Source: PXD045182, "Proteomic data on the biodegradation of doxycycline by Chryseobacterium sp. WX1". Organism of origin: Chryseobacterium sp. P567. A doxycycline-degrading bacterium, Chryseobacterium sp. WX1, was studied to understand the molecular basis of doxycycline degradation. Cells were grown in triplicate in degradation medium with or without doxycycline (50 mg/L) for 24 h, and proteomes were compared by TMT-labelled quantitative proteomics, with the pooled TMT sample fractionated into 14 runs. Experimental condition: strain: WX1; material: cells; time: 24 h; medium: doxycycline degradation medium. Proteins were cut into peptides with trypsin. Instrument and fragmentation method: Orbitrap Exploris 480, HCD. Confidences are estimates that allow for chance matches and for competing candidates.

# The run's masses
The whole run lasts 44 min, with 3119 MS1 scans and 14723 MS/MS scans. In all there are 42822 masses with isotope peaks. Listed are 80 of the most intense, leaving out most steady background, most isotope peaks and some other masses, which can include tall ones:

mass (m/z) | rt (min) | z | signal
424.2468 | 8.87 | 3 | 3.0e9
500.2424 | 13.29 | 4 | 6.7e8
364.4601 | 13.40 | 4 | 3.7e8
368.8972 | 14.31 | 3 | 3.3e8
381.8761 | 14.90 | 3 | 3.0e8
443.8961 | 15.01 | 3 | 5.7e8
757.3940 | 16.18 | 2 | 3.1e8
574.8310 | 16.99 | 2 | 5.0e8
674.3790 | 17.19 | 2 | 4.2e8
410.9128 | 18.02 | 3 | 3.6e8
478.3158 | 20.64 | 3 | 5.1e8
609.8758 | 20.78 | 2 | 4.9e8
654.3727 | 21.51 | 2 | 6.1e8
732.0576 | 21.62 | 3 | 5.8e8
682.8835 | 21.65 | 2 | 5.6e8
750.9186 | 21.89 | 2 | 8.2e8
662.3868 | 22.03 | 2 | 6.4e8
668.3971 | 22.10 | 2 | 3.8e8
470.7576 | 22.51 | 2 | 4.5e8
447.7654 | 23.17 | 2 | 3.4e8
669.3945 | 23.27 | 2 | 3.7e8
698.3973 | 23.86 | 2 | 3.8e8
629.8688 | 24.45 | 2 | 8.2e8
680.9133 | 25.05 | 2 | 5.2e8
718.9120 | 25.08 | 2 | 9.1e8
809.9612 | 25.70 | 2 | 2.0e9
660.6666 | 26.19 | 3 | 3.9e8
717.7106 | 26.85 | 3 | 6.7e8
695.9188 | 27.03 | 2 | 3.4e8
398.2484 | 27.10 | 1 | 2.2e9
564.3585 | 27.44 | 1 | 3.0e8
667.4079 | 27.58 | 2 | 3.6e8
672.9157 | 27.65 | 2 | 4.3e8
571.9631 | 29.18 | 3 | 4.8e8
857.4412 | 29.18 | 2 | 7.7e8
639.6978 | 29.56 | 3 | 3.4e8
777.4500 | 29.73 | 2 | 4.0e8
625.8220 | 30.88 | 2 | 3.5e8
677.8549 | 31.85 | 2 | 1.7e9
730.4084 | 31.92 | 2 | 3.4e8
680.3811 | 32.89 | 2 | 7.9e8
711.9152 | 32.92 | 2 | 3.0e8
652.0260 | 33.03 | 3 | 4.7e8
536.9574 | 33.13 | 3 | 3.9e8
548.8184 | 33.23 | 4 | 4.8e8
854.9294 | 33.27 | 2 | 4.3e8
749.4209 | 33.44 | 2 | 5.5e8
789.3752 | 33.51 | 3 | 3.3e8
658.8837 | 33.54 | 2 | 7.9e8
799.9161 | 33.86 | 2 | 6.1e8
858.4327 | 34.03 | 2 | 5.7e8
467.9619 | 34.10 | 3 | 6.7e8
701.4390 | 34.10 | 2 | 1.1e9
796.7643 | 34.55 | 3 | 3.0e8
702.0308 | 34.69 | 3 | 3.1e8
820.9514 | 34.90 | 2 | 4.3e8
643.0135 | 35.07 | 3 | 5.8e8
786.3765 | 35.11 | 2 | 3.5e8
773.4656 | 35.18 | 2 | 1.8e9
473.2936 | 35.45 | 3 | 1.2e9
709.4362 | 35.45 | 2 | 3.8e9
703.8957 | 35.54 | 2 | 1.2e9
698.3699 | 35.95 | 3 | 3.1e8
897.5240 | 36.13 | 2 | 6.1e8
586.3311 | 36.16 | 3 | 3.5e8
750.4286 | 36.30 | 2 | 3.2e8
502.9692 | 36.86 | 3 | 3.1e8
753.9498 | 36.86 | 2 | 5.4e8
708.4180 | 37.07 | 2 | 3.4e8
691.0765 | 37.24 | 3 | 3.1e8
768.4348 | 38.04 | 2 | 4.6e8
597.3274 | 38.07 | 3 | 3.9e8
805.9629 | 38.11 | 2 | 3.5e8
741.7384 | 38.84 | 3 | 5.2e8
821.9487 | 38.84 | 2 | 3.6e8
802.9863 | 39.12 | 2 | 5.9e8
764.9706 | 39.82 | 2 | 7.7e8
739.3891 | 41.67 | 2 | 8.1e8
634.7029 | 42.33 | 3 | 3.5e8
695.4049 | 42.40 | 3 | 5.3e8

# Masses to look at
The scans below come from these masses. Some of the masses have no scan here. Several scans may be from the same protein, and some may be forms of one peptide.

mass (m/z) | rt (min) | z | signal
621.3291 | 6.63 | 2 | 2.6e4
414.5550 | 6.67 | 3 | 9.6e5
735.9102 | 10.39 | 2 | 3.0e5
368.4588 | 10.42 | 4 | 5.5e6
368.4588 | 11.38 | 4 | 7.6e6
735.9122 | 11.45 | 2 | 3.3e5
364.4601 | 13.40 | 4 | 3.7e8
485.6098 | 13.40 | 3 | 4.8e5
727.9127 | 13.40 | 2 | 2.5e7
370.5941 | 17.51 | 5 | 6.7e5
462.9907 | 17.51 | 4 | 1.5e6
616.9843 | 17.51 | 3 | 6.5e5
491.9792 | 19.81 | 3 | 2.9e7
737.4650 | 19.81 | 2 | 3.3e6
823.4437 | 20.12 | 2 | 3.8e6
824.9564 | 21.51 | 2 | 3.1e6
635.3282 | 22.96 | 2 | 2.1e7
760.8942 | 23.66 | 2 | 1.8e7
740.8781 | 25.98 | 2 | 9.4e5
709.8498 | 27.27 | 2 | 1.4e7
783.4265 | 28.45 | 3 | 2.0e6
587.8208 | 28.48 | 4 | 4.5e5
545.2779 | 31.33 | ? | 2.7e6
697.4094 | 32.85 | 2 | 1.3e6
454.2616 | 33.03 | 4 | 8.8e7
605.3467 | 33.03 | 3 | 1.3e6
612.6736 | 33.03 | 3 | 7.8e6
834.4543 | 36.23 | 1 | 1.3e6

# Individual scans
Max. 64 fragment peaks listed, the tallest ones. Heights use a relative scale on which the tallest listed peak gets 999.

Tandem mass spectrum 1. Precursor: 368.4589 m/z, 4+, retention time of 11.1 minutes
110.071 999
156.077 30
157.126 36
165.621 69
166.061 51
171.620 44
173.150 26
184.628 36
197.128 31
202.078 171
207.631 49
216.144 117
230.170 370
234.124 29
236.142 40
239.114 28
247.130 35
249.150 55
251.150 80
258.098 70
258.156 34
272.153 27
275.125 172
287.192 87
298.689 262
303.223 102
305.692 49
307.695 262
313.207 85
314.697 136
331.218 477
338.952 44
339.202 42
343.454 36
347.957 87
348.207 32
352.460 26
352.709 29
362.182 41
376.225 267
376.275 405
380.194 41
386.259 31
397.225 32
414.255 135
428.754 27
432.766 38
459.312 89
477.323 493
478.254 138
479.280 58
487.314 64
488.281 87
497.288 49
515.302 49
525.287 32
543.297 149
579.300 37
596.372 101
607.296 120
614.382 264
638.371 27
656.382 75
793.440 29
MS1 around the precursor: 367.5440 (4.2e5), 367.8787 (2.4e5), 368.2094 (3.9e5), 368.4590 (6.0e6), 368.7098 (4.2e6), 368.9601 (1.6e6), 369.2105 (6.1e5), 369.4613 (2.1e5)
ID: [+229.1629]-TM[+15.9949]EIHHTK[+229.1629] (0.99)
Fragment assignments: {"110.071": "immonium H", "230.170": "tag ion", "239.114": "internal-HT", "247.130": "internal-HH-CO", "249.150": "y(6)⁴⁺", "251.150": "y(4)³⁺", "275.125": "internal-HH", "298.689": "y(3)-H2O²⁺", "303.223": "a(1)", "307.695": "y(3)²⁺", "331.218": "b(1)", "352.460": "prec-CH4SO⁴⁺", "352.709": "prec-CH4SO⁴⁺ isotope", "362.182": "internal-EIH-H2O", "376.225": "y(4)²⁺", "376.275": "y(1)", "380.194": "internal-EIH", "414.255": "b(2)-CH4SO", "432.766": "y(5)²⁺", "459.312": "y(2)-H2O", "477.323": "y(2)", "478.254": "b(2)", "488.281": "y(6)-H2O²⁺", "497.288": "y(6)²⁺", "543.297": "b(3)-CH4SO", "579.300": "a(3)", "596.372": "y(3)-H2O", "607.296": "b(3)", "614.382": "y(3)", "656.382": "b(4)-CH4SO", "793.440": "b(5)-CH4SO"}

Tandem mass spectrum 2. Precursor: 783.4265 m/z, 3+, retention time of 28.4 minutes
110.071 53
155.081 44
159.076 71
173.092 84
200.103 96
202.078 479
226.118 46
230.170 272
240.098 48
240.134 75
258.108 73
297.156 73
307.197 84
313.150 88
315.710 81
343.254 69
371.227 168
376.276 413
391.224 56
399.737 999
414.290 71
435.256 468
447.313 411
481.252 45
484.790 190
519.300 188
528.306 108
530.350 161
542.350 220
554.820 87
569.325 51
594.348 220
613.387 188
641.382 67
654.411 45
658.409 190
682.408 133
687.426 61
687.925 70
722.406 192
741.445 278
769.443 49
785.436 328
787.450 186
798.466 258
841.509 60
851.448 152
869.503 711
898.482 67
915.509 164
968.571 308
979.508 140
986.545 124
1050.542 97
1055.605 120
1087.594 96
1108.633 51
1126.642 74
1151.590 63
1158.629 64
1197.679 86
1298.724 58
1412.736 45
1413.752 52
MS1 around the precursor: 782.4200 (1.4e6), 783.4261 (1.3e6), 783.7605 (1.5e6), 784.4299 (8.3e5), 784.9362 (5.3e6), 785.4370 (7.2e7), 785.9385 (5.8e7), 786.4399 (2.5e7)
ID: [+229.1629]-IAQAQGAVSAATAQEQM[+15.9949]AK[+229.1629] (0.99)
Fragment assignments: {"155.081": "internal-AT-H2O", "159.076": "internal-SA", "173.092": "internal-AT", "200.103": "internal-AQ", "230.170": "tag ion", "240.098": "internal-QE-H2O", "258.108": "internal-QE", "343.254": "b(1)", "376.276": "y(1)", "414.290": "b(2)", "447.313": "y(2)", "481.252": "y(6)-H2O²⁺", "530.350": "y(3)-CH4SO", "542.350": "b(3)", "594.348": "y(3)", "613.387": "b(4)", "658.409": "y(4)-CH4SO", "722.406": "y(4)", "741.445": "b(5)", "787.450": "y(5)-CH4SO", "798.466": "b(6)", "841.509": "a(7)", "851.448": "y(5)", "869.503": "b(7)", "915.509": "y(6)-CH4SO", "968.571": "b(8)", "979.508": "y(6)", "986.545": "y(7)-CH4SO", "1050.542": "y(7)", "1055.605": "b(9)", "1087.594": "y(8)-CH4SO", "1108.633": "b(10)-H2O", "1126.642": "b(10)", "1151.590": "y(8)", "1158.629": "y(9)-CH4SO", "1197.679": "b(11)", "1298.724": "b(12)"}

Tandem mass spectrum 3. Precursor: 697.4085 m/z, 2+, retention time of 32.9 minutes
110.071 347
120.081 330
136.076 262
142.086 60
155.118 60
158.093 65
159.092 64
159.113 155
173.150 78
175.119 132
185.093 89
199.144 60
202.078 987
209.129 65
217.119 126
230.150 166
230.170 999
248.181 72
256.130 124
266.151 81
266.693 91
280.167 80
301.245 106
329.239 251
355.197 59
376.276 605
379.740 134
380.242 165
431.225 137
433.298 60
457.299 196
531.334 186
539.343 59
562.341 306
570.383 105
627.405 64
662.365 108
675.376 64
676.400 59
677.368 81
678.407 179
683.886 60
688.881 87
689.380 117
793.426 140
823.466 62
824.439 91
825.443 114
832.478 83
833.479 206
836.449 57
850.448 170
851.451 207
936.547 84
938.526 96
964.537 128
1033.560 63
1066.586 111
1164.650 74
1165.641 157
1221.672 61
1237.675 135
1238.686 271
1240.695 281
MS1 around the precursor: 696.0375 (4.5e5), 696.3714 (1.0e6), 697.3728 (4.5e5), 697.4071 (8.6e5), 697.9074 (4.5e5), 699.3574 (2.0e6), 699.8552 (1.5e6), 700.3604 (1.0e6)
ID: [+229.1629]-VQLFDGEK[+229.1629] (0.99)
Fragment assignments: {"120.081": "immonium F", "230.170": "tag ion", "301.245": "a(1)", "329.239": "b(1)", "376.276": "y(1)", "457.299": "b(2)", "562.341": "y(3)", "570.383": "b(3)", "677.368": "y(4)", "824.439": "y(5)", "832.478": "b(5)"}

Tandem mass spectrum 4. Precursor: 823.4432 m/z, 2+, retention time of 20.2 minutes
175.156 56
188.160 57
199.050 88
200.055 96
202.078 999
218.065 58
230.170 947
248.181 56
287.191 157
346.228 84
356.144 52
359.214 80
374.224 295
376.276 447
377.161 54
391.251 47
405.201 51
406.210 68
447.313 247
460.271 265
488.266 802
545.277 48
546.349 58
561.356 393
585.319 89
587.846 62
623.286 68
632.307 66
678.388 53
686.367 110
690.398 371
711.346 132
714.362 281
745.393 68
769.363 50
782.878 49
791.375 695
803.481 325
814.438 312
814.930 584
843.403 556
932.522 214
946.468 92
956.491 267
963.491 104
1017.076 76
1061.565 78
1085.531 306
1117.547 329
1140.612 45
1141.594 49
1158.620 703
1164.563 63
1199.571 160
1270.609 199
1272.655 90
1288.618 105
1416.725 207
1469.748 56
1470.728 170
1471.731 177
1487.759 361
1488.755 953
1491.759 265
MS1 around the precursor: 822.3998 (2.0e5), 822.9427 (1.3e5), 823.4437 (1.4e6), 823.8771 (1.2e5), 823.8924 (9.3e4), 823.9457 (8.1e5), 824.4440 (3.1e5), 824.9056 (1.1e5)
ID: [+229.1629]-GSNPEEIENAK[+229.1629] (0.99)
Fragment assignments: {"230.170": "tag ion", "287.191": "b(1)", "346.228": "a(2)", "356.144": "internal-PEE", "374.224": "b(2)", "376.276": "y(1)", "447.313": "y(2)", "460.271": "a(3)", "488.266": "b(3)", "561.356": "y(3)", "585.319": "b(4)", "686.367": "a(5)", "690.398": "y(4)", "714.362": "b(5)", "803.481": "y(5)", "814.438": "prec-H2O²⁺", "814.930": "prec-NH3²⁺", "843.403": "b(6)", "932.522": "y(6)", "956.491": "b(7)", "1061.565": "y(7)", "1085.531": "b(8)", "1140.612": "y(8)-H2O", "1141.594": "y(8)-NH3", "1158.620": "y(8)", "1199.571": "b(9)", "1270.609": "b(10)", "1272.655": "y(9)"}

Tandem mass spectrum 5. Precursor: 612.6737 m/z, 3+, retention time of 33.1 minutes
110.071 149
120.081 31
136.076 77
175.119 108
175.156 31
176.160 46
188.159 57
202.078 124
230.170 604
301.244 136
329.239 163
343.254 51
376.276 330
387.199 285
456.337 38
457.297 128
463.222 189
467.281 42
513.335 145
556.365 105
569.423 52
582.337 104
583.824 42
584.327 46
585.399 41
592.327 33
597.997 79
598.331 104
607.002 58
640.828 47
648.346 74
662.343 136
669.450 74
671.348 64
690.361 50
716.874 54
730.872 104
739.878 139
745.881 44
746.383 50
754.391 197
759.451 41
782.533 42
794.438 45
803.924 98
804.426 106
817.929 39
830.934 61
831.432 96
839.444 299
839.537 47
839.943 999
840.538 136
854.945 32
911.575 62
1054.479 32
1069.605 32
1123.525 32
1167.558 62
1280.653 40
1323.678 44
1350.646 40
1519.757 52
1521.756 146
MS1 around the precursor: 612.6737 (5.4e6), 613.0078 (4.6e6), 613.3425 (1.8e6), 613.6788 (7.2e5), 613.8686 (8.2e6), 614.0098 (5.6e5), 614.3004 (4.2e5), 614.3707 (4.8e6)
ID: no confident match

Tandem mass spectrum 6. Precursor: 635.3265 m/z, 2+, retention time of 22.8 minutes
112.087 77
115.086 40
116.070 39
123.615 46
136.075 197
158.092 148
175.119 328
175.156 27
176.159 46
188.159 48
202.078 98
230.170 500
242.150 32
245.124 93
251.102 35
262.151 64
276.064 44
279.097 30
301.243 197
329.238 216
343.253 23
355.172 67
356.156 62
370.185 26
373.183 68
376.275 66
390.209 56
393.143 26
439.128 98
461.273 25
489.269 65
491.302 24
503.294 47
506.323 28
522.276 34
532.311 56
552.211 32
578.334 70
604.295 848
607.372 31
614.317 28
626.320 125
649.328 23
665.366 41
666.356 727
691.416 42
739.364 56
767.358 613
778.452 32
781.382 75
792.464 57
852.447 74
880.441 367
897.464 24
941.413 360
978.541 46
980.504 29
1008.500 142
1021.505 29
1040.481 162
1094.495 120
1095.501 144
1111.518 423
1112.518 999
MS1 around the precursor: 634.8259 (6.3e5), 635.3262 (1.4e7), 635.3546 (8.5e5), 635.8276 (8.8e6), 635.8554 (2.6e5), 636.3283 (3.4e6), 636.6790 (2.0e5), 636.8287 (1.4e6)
ID: [+229.1629]-VC[+57.0215]DYIQSR (0.99)
Fragment assignments: {"112.087": "immonium R-NH3", "136.075": "immonium Y", "158.092": "y(1)-NH3", "175.119": "y(1)", "230.170": "tag ion", "242.150": "internal-IQ", "245.124": "y(2)-NH3", "251.102": "internal-DY-CO", "262.151": "y(2)", "276.064": "internal-C[+57.0215]D", "279.097": "internal-DY", "301.243": "a(1)", "329.238": "b(1)", "373.183": "y(3)-NH3", "390.209": "y(3)", "439.128": "internal-C[+57.0215]DY", "461.273": "a(2)", "489.269": "b(2)", "503.294": "y(4)", "552.211": "internal-C[+57.0215]DYI", "604.295": "b(3)", "626.320": "prec-H2O²⁺", "649.328": "y(5)-NH3", "666.356": "y(5)", "739.364": "a(4)", "767.358": "b(4)", "781.382": "y(6)", "852.447": "a(5)", "880.441": "b(5)", "941.413": "y(7)", "980.504": "a(6)", "1008.500": "b(6)"}

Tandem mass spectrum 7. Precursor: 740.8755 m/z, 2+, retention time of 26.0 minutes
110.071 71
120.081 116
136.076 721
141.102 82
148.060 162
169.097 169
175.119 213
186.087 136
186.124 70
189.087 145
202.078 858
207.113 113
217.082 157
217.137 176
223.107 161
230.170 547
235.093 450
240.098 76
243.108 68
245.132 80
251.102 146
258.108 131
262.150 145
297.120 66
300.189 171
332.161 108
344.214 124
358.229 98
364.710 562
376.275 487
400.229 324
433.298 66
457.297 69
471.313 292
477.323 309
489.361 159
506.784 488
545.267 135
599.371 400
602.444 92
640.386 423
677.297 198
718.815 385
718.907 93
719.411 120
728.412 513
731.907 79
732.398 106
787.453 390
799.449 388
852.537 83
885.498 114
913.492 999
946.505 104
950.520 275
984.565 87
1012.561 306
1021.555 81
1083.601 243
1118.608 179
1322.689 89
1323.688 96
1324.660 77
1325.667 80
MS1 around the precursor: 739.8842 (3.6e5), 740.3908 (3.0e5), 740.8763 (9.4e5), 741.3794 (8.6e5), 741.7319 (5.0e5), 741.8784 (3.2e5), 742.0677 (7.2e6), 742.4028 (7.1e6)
ID: [+229.1629]-GALQEANVAYSE (0.99)
Fragment assignments: {"136.076": "immonium Y", "148.060": "y(1)", "217.082": "y(2)-H2O", "230.170": "tag ion", "235.093": "y(2)", "358.229": "b(2)", "471.313": "b(3)", "599.371": "b(4)", "728.412": "b(5)", "799.449": "b(6)", "885.498": "a(7)", "913.492": "b(7)", "984.565": "a(8)", "1012.561": "b(8)", "1083.601": "b(9)"}

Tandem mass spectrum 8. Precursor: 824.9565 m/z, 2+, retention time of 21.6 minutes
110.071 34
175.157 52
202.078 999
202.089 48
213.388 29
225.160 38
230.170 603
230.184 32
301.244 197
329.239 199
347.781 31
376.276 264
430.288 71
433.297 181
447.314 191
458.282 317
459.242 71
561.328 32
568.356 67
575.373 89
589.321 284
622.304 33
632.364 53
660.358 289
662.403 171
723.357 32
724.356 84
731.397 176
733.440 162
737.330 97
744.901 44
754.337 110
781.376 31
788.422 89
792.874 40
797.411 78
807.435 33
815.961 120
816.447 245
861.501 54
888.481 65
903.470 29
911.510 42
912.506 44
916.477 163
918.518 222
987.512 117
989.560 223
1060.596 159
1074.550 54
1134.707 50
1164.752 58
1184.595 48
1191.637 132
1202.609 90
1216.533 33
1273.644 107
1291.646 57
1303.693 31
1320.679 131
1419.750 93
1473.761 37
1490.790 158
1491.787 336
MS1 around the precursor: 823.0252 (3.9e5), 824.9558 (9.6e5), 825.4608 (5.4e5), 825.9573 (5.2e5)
ID: [+229.1629]-VEMAAGQASQAK[+229.1629] (0.99)
Fragment assignments: {"230.170": "tag ion", "301.244": "a(1)", "329.239": "b(1)", "376.276": "y(1)", "430.288": "a(2)", "447.314": "y(2)", "458.282": "b(2)", "561.328": "a(3)", "575.373": "y(3)", "589.321": "b(3)", "632.364": "a(4)", "660.358": "b(4)", "662.403": "y(4)", "731.397": "b(5)", "733.440": "y(5)", "788.422": "b(6)", "815.961": "prec-H2O²⁺", "816.447": "prec-NH3²⁺", "861.501": "y(6)", "888.481": "a(7)", "916.477": "b(7)", "918.518": "y(7)", "987.512": "b(8)", "989.560": "y(8)", "1060.596": "y(9)", "1074.550": "b(9)", "1184.595": "b(10)-H2O", "1191.637": "y(10)", "1202.609": "b(10)", "1273.644": "b(11)", "1320.679": "y(11)"}

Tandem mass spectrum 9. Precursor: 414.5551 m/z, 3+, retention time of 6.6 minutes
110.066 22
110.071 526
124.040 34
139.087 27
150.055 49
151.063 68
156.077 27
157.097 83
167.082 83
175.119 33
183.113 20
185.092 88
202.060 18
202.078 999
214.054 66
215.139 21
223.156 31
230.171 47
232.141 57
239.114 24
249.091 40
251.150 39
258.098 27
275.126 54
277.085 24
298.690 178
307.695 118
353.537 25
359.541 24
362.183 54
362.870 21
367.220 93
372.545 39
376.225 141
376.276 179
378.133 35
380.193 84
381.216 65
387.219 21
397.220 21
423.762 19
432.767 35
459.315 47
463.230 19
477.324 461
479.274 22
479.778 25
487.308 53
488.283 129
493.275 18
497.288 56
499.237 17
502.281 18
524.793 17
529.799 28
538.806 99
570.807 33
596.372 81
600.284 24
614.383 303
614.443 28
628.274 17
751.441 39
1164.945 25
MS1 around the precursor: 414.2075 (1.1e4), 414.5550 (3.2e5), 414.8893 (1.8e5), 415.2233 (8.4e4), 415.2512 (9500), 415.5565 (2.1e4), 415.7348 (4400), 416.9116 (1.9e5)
Relative to scan 1, this peptide measures about 229.16 Da lighter. Shared peaks include scan 1's y(1), y(2), y(3), y(3)²⁺, y(4)²⁺, y(5)²⁺ and y(6)²⁺. Moved by the same mass: that scan's b(2) to 249.091, b(3) to 378.133.
ID: TM[+15.9949]EIHHTK[+229.1629] (0.99)
Fragment assignments: {"110.071": "immonium H", "185.092": "b(2)-CH4SO", "223.156": "internal-IH-CO", "230.171": "tag ion", "239.114": "internal-HT", "249.091": "b(2)", "251.150": "internal-IH", "275.126": "internal-HH", "277.085": "internal-M[+15.9949]E", "298.690": "y(3)-H2O²⁺", "307.695": "y(3)²⁺", "362.183": "internal-EIH-H2O", "367.220": "y(4)-H2O²⁺", "376.225": "y(4)²⁺", "376.276": "y(1)", "378.133": "b(3)", "380.193": "internal-EIH", "423.762": "y(5)-H2O²⁺", "432.767": "y(5)²⁺", "459.315": "y(2)-H2O", "477.324": "y(2)", "488.283": "y(6)-H2O²⁺", "497.288": "y(6)²⁺", "538.806": "y(7)-CH4SO²⁺", "570.807": "y(7)²⁺", "596.372": "y(3)-H2O", "600.284": "a(5)", "614.383": "y(3)", "628.274": "b(5)", "751.441": "y(4)"}

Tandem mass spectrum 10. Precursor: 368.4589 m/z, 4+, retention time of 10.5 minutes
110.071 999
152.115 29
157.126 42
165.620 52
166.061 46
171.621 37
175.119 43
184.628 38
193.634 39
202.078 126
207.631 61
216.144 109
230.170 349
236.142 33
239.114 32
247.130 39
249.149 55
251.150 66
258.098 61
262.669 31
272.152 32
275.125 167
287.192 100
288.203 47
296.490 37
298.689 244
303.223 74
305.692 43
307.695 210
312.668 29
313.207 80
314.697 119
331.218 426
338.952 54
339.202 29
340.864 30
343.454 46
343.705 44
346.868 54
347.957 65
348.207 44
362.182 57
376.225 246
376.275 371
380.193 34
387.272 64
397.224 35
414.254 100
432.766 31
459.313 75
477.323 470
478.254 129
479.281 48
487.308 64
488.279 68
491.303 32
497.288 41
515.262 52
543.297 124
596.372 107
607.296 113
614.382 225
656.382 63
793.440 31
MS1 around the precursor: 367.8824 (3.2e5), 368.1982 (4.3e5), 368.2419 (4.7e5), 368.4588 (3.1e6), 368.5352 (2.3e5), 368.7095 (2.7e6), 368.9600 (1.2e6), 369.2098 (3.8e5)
The same precursor as scan 1. Recurring here: that scan's y(2), y(3), y(3)²⁺, y(4)²⁺, y(4)³⁺, y(5)²⁺, y(6)²⁺ and y(6)⁴⁺.
ID: [+229.1629]-TM[+15.9949]EIHHTK[+229.1629] (0.99)
Fragment assignments: {"110.071": "immonium H", "230.170": "tag ion", "239.114": "internal-HT", "247.130": "internal-HH-CO", "249.149": "y(6)⁴⁺", "251.150": "y(4)³⁺", "275.125": "internal-HH", "298.689": "y(3)-H2O²⁺", "303.223": "a(1)", "307.695": "y(3)²⁺", "331.218": "b(1)", "362.182": "internal-EIH-H2O", "376.225": "y(4)²⁺", "376.275": "y(1)", "380.193": "internal-EIH", "414.254": "b(2)-CH4SO", "432.766": "y(5)²⁺", "459.313": "y(2)-H2O", "477.323": "y(2)", "478.254": "b(2)", "488.279": "y(6)-H2O²⁺", "497.288": "y(6)²⁺", "543.297": "b(3)-CH4SO", "596.372": "y(3)-H2O", "607.296": "b(3)", "614.382": "y(3)", "656.382": "b(4)-CH4SO", "793.440": "b(5)-CH4SO"}

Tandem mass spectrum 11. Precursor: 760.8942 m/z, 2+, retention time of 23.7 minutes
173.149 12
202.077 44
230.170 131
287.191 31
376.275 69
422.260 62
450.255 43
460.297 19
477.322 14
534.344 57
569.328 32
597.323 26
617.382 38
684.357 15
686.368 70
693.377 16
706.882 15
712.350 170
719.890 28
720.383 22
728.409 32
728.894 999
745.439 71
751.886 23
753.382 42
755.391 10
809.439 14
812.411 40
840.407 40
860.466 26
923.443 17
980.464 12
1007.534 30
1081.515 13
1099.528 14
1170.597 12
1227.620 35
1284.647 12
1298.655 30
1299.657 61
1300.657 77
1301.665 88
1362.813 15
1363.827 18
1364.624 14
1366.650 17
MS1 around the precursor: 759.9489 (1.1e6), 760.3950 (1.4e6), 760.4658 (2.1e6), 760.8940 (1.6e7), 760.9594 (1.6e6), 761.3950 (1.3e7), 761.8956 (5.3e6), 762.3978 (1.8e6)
ID: [+229.1629]-GYFDQM[+15.9949]GTK[+229.1629] (0.99)
Fragment assignments: {"230.170": "tag ion", "287.191": "b(1)", "376.275": "y(1)", "422.260": "a(2)", "450.255": "b(2)", "460.297": "y(2)-NH3", "477.322": "y(2)", "534.344": "y(3)", "569.328": "a(3)", "597.323": "b(3)", "617.382": "y(4)-CH4SO", "684.357": "a(4)", "712.350": "b(4)", "728.894": "prec-CH4SO²⁺", "745.439": "y(5)-CH4SO", "751.886": "prec-H2O²⁺", "809.439": "y(5)", "812.411": "a(5)", "840.407": "b(5)", "860.466": "y(6)-CH4SO", "923.443": "b(6)-CH4SO", "980.464": "b(7)-CH4SO", "1007.534": "y(7)-CH4SO", "1081.515": "b(8)-CH4SO", "1170.597": "y(8)-CH4SO"}

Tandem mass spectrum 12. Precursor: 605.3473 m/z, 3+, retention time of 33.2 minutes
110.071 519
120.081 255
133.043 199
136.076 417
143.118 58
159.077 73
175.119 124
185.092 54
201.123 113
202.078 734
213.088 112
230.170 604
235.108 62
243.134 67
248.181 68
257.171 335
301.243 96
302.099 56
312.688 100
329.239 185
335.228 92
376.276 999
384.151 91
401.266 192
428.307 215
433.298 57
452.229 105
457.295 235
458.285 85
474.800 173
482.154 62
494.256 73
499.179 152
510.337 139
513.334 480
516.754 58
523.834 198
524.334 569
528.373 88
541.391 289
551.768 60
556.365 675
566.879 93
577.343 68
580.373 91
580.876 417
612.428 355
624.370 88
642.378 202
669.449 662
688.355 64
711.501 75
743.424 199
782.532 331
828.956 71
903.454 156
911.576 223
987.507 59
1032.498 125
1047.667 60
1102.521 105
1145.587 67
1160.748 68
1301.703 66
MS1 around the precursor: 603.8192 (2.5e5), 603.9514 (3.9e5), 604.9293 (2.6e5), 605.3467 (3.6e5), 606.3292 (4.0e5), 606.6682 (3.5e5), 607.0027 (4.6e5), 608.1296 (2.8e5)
ID: [+229.1629]-VQVILEC[+57.0215]TEHK[+229.1629] (0.99)
Fragment assignments: {"110.071": "immonium H", "133.043": "immonium C(cam)", "230.170": "tag ion", "243.134": "internal-LE", "257.171": "y(2)²⁺", "301.243": "a(1)", "312.688": "y(3)-H2O²⁺", "329.239": "b(1)", "376.276": "y(1)", "452.229": "y(5)²⁺", "457.295": "b(2)", "513.334": "y(2)", "516.754": "y(6)²⁺", "528.373": "a(3)", "556.365": "b(3)", "624.370": "y(3)-H2O", "642.378": "y(3)", "669.449": "b(4)", "743.424": "y(4)", "782.532": "b(5)", "903.454": "y(5)", "911.576": "b(6)", "1032.498": "y(6)", "1145.587": "y(7)", "1301.703": "b(9)"}

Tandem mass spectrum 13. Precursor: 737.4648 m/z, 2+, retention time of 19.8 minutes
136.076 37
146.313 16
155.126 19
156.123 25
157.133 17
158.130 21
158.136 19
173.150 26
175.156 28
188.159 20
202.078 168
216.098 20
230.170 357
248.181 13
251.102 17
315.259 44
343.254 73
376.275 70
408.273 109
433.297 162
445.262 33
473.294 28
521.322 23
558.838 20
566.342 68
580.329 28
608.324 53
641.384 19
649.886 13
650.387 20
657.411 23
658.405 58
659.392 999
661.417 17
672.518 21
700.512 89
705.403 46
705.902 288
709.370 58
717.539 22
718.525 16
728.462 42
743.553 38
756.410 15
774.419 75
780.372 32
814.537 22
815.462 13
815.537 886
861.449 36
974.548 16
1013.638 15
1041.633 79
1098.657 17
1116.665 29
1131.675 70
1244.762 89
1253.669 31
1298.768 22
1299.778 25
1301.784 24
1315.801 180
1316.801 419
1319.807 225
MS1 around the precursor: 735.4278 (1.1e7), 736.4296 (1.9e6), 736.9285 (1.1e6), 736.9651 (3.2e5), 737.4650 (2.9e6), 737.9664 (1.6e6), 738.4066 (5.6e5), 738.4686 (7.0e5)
ID: [+229.1629]-IK[+229.1629]DPEGK[+229.1629] (0.95)
Fragment assignments: {"230.170": "tag ion", "315.259": "a(1)", "343.254": "b(1)", "376.275": "y(1)", "433.297": "y(2)", "473.294": "internal-K[+229.1629]D", "521.322": "b(5)²⁺", "566.342": "y(6)²⁺", "641.384": "y(4)-H2O", "659.392": "y(4)", "672.518": "a(2)", "700.512": "b(2)", "728.462": "prec-H2O²⁺", "756.410": "y(5)-H2O", "774.419": "y(5)", "815.537": "b(3)", "1013.638": "a(5)", "1041.633": "b(5)", "1098.657": "b(6)", "1131.675": "y(6)"}

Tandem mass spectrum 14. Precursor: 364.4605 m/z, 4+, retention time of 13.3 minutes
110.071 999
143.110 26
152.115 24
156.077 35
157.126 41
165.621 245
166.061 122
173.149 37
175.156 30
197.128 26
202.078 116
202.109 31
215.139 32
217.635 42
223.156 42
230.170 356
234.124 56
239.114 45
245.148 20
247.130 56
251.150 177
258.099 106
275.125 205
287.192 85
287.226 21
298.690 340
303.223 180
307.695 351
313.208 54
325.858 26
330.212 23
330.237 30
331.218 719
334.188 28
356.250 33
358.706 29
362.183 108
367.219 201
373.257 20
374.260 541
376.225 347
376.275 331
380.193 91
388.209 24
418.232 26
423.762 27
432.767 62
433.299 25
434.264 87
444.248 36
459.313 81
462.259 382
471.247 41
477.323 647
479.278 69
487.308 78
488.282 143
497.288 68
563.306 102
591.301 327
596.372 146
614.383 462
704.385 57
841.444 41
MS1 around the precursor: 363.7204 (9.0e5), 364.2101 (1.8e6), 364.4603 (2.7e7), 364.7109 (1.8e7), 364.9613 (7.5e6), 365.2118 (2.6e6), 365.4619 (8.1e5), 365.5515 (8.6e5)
Compared with scan 1, the neutral mass is about 15.99 Da lighter. The peaks in common include that scan's y(1), y(2), y(3), y(3)²⁺, y(4)²⁺, y(4)³⁺, y(5)²⁺ and y(6)²⁺. Moved by the same mass: scan 1's b(2) to 462.259, b(3) to 591.301.
ID: [+229.1629]-TMEIHHTK[+229.1629] (0.99)
Fragment assignments: {"110.071": "immonium H", "230.170": "tag ion", "239.114": "internal-HT", "247.130": "internal-HH-CO", "251.150": "y(4)³⁺", "275.125": "internal-HH", "298.690": "y(3)-H2O²⁺", "303.223": "a(1)", "307.695": "y(3)²⁺", "331.218": "b(1)", "362.183": "internal-EIH-H2O", "367.219": "y(4)-H2O²⁺", "376.225": "y(4)²⁺", "376.275": "y(1)", "380.193": "internal-EIH", "388.209": "internal-IHH", "423.762": "y(5)-H2O²⁺", "432.767": "y(5)²⁺", "434.264": "a(2)", "444.248": "b(2)-H2O", "459.313": "y(2)-H2O", "462.259": "b(2)", "477.323": "y(2)", "488.282": "y(6)-H2O²⁺", "497.288": "y(6)²⁺", "563.306": "a(3)", "591.301": "b(3)", "596.372": "y(3)-H2O", "614.383": "y(3)", "704.385": "b(4)", "841.444": "b(5)"}

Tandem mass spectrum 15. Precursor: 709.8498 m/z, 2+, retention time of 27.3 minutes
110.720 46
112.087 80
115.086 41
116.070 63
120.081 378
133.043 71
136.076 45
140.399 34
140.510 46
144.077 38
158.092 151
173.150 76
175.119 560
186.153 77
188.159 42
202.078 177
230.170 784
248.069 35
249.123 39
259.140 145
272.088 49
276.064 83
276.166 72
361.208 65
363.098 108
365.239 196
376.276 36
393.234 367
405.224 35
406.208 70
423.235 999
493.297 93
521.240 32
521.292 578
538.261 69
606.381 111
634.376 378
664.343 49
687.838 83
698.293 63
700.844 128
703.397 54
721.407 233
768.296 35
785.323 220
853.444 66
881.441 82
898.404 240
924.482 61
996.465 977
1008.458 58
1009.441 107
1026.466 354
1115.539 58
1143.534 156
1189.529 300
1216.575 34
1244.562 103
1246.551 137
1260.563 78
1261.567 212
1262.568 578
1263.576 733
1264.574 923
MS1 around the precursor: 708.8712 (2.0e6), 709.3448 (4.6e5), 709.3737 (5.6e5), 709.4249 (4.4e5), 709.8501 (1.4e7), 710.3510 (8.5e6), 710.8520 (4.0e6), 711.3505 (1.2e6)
ID: [+229.1629]-YQISC[+57.0215]DFTR (0.99)
Fragment assignments: {"112.087": "immonium R-NH3", "120.081": "immonium F", "133.043": "immonium C(cam)", "136.076": "immonium Y", "158.092": "y(1)-NH3", "175.119": "y(1)", "230.170": "tag ion", "248.069": "internal-SC[+57.0215]", "249.123": "internal-FT", "259.140": "y(2)-NH3", "276.064": "internal-C[+57.0215]D", "276.166": "y(2)", "363.098": "internal-SC[+57.0215]D", "365.239": "a(1)", "393.234": "b(1)", "405.224": "y(3)-H2O", "406.208": "y(3)-NH3", "423.235": "y(3)", "493.297": "a(2)", "521.240": "y(4)-NH3", "521.292": "b(2)", "538.261": "y(4)", "606.381": "a(3)", "634.376": "b(3)", "698.293": "y(5)", "700.844": "prec-H2O²⁺", "703.397": "b(4)-H2O", "721.407": "b(4)", "768.296": "y(6)-NH3", "785.323": "y(6)", "853.444": "a(5)", "881.441": "b(5)", "898.404": "y(7)", "996.465": "b(6)", "1008.458": "y(8)-H2O", "1009.441": "y(8)-NH3", "1026.466": "y(8)", "1115.539": "a(7)", "1143.534": "b(7)"}

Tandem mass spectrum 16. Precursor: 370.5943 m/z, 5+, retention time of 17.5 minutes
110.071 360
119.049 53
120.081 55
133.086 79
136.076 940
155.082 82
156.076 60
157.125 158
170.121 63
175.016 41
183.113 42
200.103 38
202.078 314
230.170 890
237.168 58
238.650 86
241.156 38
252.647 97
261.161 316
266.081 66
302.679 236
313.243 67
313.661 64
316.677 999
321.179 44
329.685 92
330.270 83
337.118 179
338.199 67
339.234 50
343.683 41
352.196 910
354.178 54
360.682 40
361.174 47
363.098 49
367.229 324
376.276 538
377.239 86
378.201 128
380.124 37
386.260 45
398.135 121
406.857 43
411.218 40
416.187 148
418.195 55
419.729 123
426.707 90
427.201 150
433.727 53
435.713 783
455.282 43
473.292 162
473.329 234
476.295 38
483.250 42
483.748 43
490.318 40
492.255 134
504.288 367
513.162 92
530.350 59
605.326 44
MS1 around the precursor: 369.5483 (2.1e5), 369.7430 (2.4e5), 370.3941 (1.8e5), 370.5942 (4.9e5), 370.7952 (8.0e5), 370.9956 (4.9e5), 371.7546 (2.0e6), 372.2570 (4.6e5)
ID: [+229.1629]-HHQAYIDNLNK[+229.1629] with a calcium ion in place of two protons (+37.947 Da); the site is not settled (0.90)
Fragment assignments: {"110.071": "immonium H", "136.076": "immonium Y", "200.103": "internal-QA", "230.170": "tag ion", "252.647": "b(2)²⁺", "316.677": "b(3)²⁺", "339.234": "a(1)", "343.683": "b(4)-NH3²⁺", "352.196": "b(4)²⁺", "367.229": "b(1)", "376.276": "y(1)", "416.187": "b(8)³⁺", "426.707": "y(5)-H2O²⁺", "427.201": "y(5)-NH3²⁺", "433.727": "b(5)²⁺", "435.713": "y(5)²⁺", "473.292": "y(2)-NH3", "476.295": "a(2)", "483.250": "y(6)-H2O²⁺", "483.748": "y(6)-H2O²⁺ isotope", "490.318": "y(2)", "492.255": "y(6)²⁺", "504.288": "b(2)"}

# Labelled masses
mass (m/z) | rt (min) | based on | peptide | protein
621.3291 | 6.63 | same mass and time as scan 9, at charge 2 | TM[+15.9949]EIHHTK[+229.1629] | Superoxide dismutase (A0A411DRE6)
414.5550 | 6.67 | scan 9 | TM[+15.9949]EIHHTK[+229.1629] | Superoxide dismutase (A0A411DRE6)
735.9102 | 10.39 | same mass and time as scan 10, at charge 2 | [+229.1629]-TM[+15.9949]EIHHTK[+229.1629] | Superoxide dismutase (A0A411DRE6)
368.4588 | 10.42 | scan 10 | [+229.1629]-TM[+15.9949]EIHHTK[+229.1629] | Superoxide dismutase (A0A411DRE6)
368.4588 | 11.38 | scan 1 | [+229.1629]-TM[+15.9949]EIHHTK[+229.1629] | Superoxide dismutase (A0A411DRE6)
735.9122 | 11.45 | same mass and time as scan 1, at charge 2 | [+229.1629]-TM[+15.9949]EIHHTK[+229.1629] | Superoxide dismutase (A0A411DRE6)
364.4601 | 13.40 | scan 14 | [+229.1629]-TMEIHHTK[+229.1629] | Superoxide dismutase (A0A411DRE6)
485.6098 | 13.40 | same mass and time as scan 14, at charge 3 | [+229.1629]-TMEIHHTK[+229.1629] | Superoxide dismutase (A0A411DRE6)
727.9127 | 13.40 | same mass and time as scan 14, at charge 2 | [+229.1629]-TMEIHHTK[+229.1629] | Superoxide dismutase (A0A411DRE6)
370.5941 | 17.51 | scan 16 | [+229.1629]-HHQAYIDNLNK[+229.1629] with a calcium ion in place of two protons (+37.947 Da); the site is not settled | Superoxide dismutase (A0A411DRE6)
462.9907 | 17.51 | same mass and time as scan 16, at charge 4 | [+229.1629]-HHQAYIDNLNK[+229.1629] and a calcium ion in place of two protons (+37.947 Da), position not fixed by the fragments | Superoxide dismutase (A0A411DRE6)
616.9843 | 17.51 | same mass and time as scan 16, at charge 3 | [+229.1629]-HHQAYIDNLNK[+229.1629] and a calcium ion in place of two protons (+37.947 Da), position not fixed by the fragments | Superoxide dismutase (A0A411DRE6)
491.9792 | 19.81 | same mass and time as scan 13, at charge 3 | [+229.1629]-IK[+229.1629]DPEGK[+229.1629] | Biotin/lipoyl-binding protein (A0A411DIS1)
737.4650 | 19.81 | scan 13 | [+229.1629]-IK[+229.1629]DPEGK[+229.1629] | Biotin/lipoyl-binding protein (A0A411DIS1)
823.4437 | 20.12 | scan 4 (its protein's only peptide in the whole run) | [+229.1629]-GSNPEEIENAK[+229.1629] | Polysaccharide deacetylase (A0A411DM22) (rests on one peptide)
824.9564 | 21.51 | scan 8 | [+229.1629]-VEMAAGQASQAK[+229.1629] | Biotin/lipoyl-binding protein (A0A411DIS1)
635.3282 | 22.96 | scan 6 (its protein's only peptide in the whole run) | [+229.1629]-VC[+57.0215]DYIQSR | Glycosyltransferase (A0A411DS39) (rests on one peptide)
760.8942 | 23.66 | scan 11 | [+229.1629]-GYFDQM[+15.9949]GTK[+229.1629] | DUF4292 domain-containing protein (A0A411DJZ7)
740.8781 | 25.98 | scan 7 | [+229.1629]-GALQEANVAYSE | Biotin/lipoyl-binding protein (A0A411DIS1)
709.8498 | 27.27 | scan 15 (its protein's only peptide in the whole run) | [+229.1629]-YQISC[+57.0215]DFTR | FAD-dependent oxidoreductase (A0A411DU57) (rests on one peptide)
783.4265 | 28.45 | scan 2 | [+229.1629]-IAQAQGAVSAATAQEQM[+15.9949]AK[+229.1629] | Biotin/lipoyl-binding protein (A0A411DIS1)
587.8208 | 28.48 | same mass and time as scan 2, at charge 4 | [+229.1629]-IAQAQGAVSAATAQEQM[+15.9949]AK[+229.1629] | Biotin/lipoyl-binding protein (A0A411DIS1)
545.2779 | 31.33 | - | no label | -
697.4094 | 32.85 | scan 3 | [+229.1629]-VQLFDGEK[+229.1629] | DUF4292 domain-containing protein (A0A411DJZ7)
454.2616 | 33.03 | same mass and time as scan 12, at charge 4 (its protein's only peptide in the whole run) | [+229.1629]-VQVILEC[+57.0215]TEHK[+229.1629] | rpmG (rests on one peptide)
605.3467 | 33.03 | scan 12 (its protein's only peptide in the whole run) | [+229.1629]-VQVILEC[+57.0215]TEHK[+229.1629] | rpmG (rests on one peptide)
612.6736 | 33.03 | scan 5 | no label | -
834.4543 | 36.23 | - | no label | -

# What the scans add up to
- Scans 1, 9, 10, 14 and 16: 2 peptides of Superoxide dismutase (EU348_17635, A0A411DRE6, Chryseobacterium indologenes). These scans cover residues 23-41 of its 198 residues.
- Scans 2, 7, 8 and 13: 4 peptides of Biotin/lipoyl-binding protein (EU348_02920, A0A411DIS1, Chryseobacterium indologenes). These scans cover residues 25-31, 76-94 and 173-196 of its 318 residues.
- Scans 3 and 11: 2 peptides of DUF4292 domain-containing protein (EU348_05575, A0A411DJZ7, Chryseobacterium indologenes). These scans cover residues 98-114 of its 228 residues.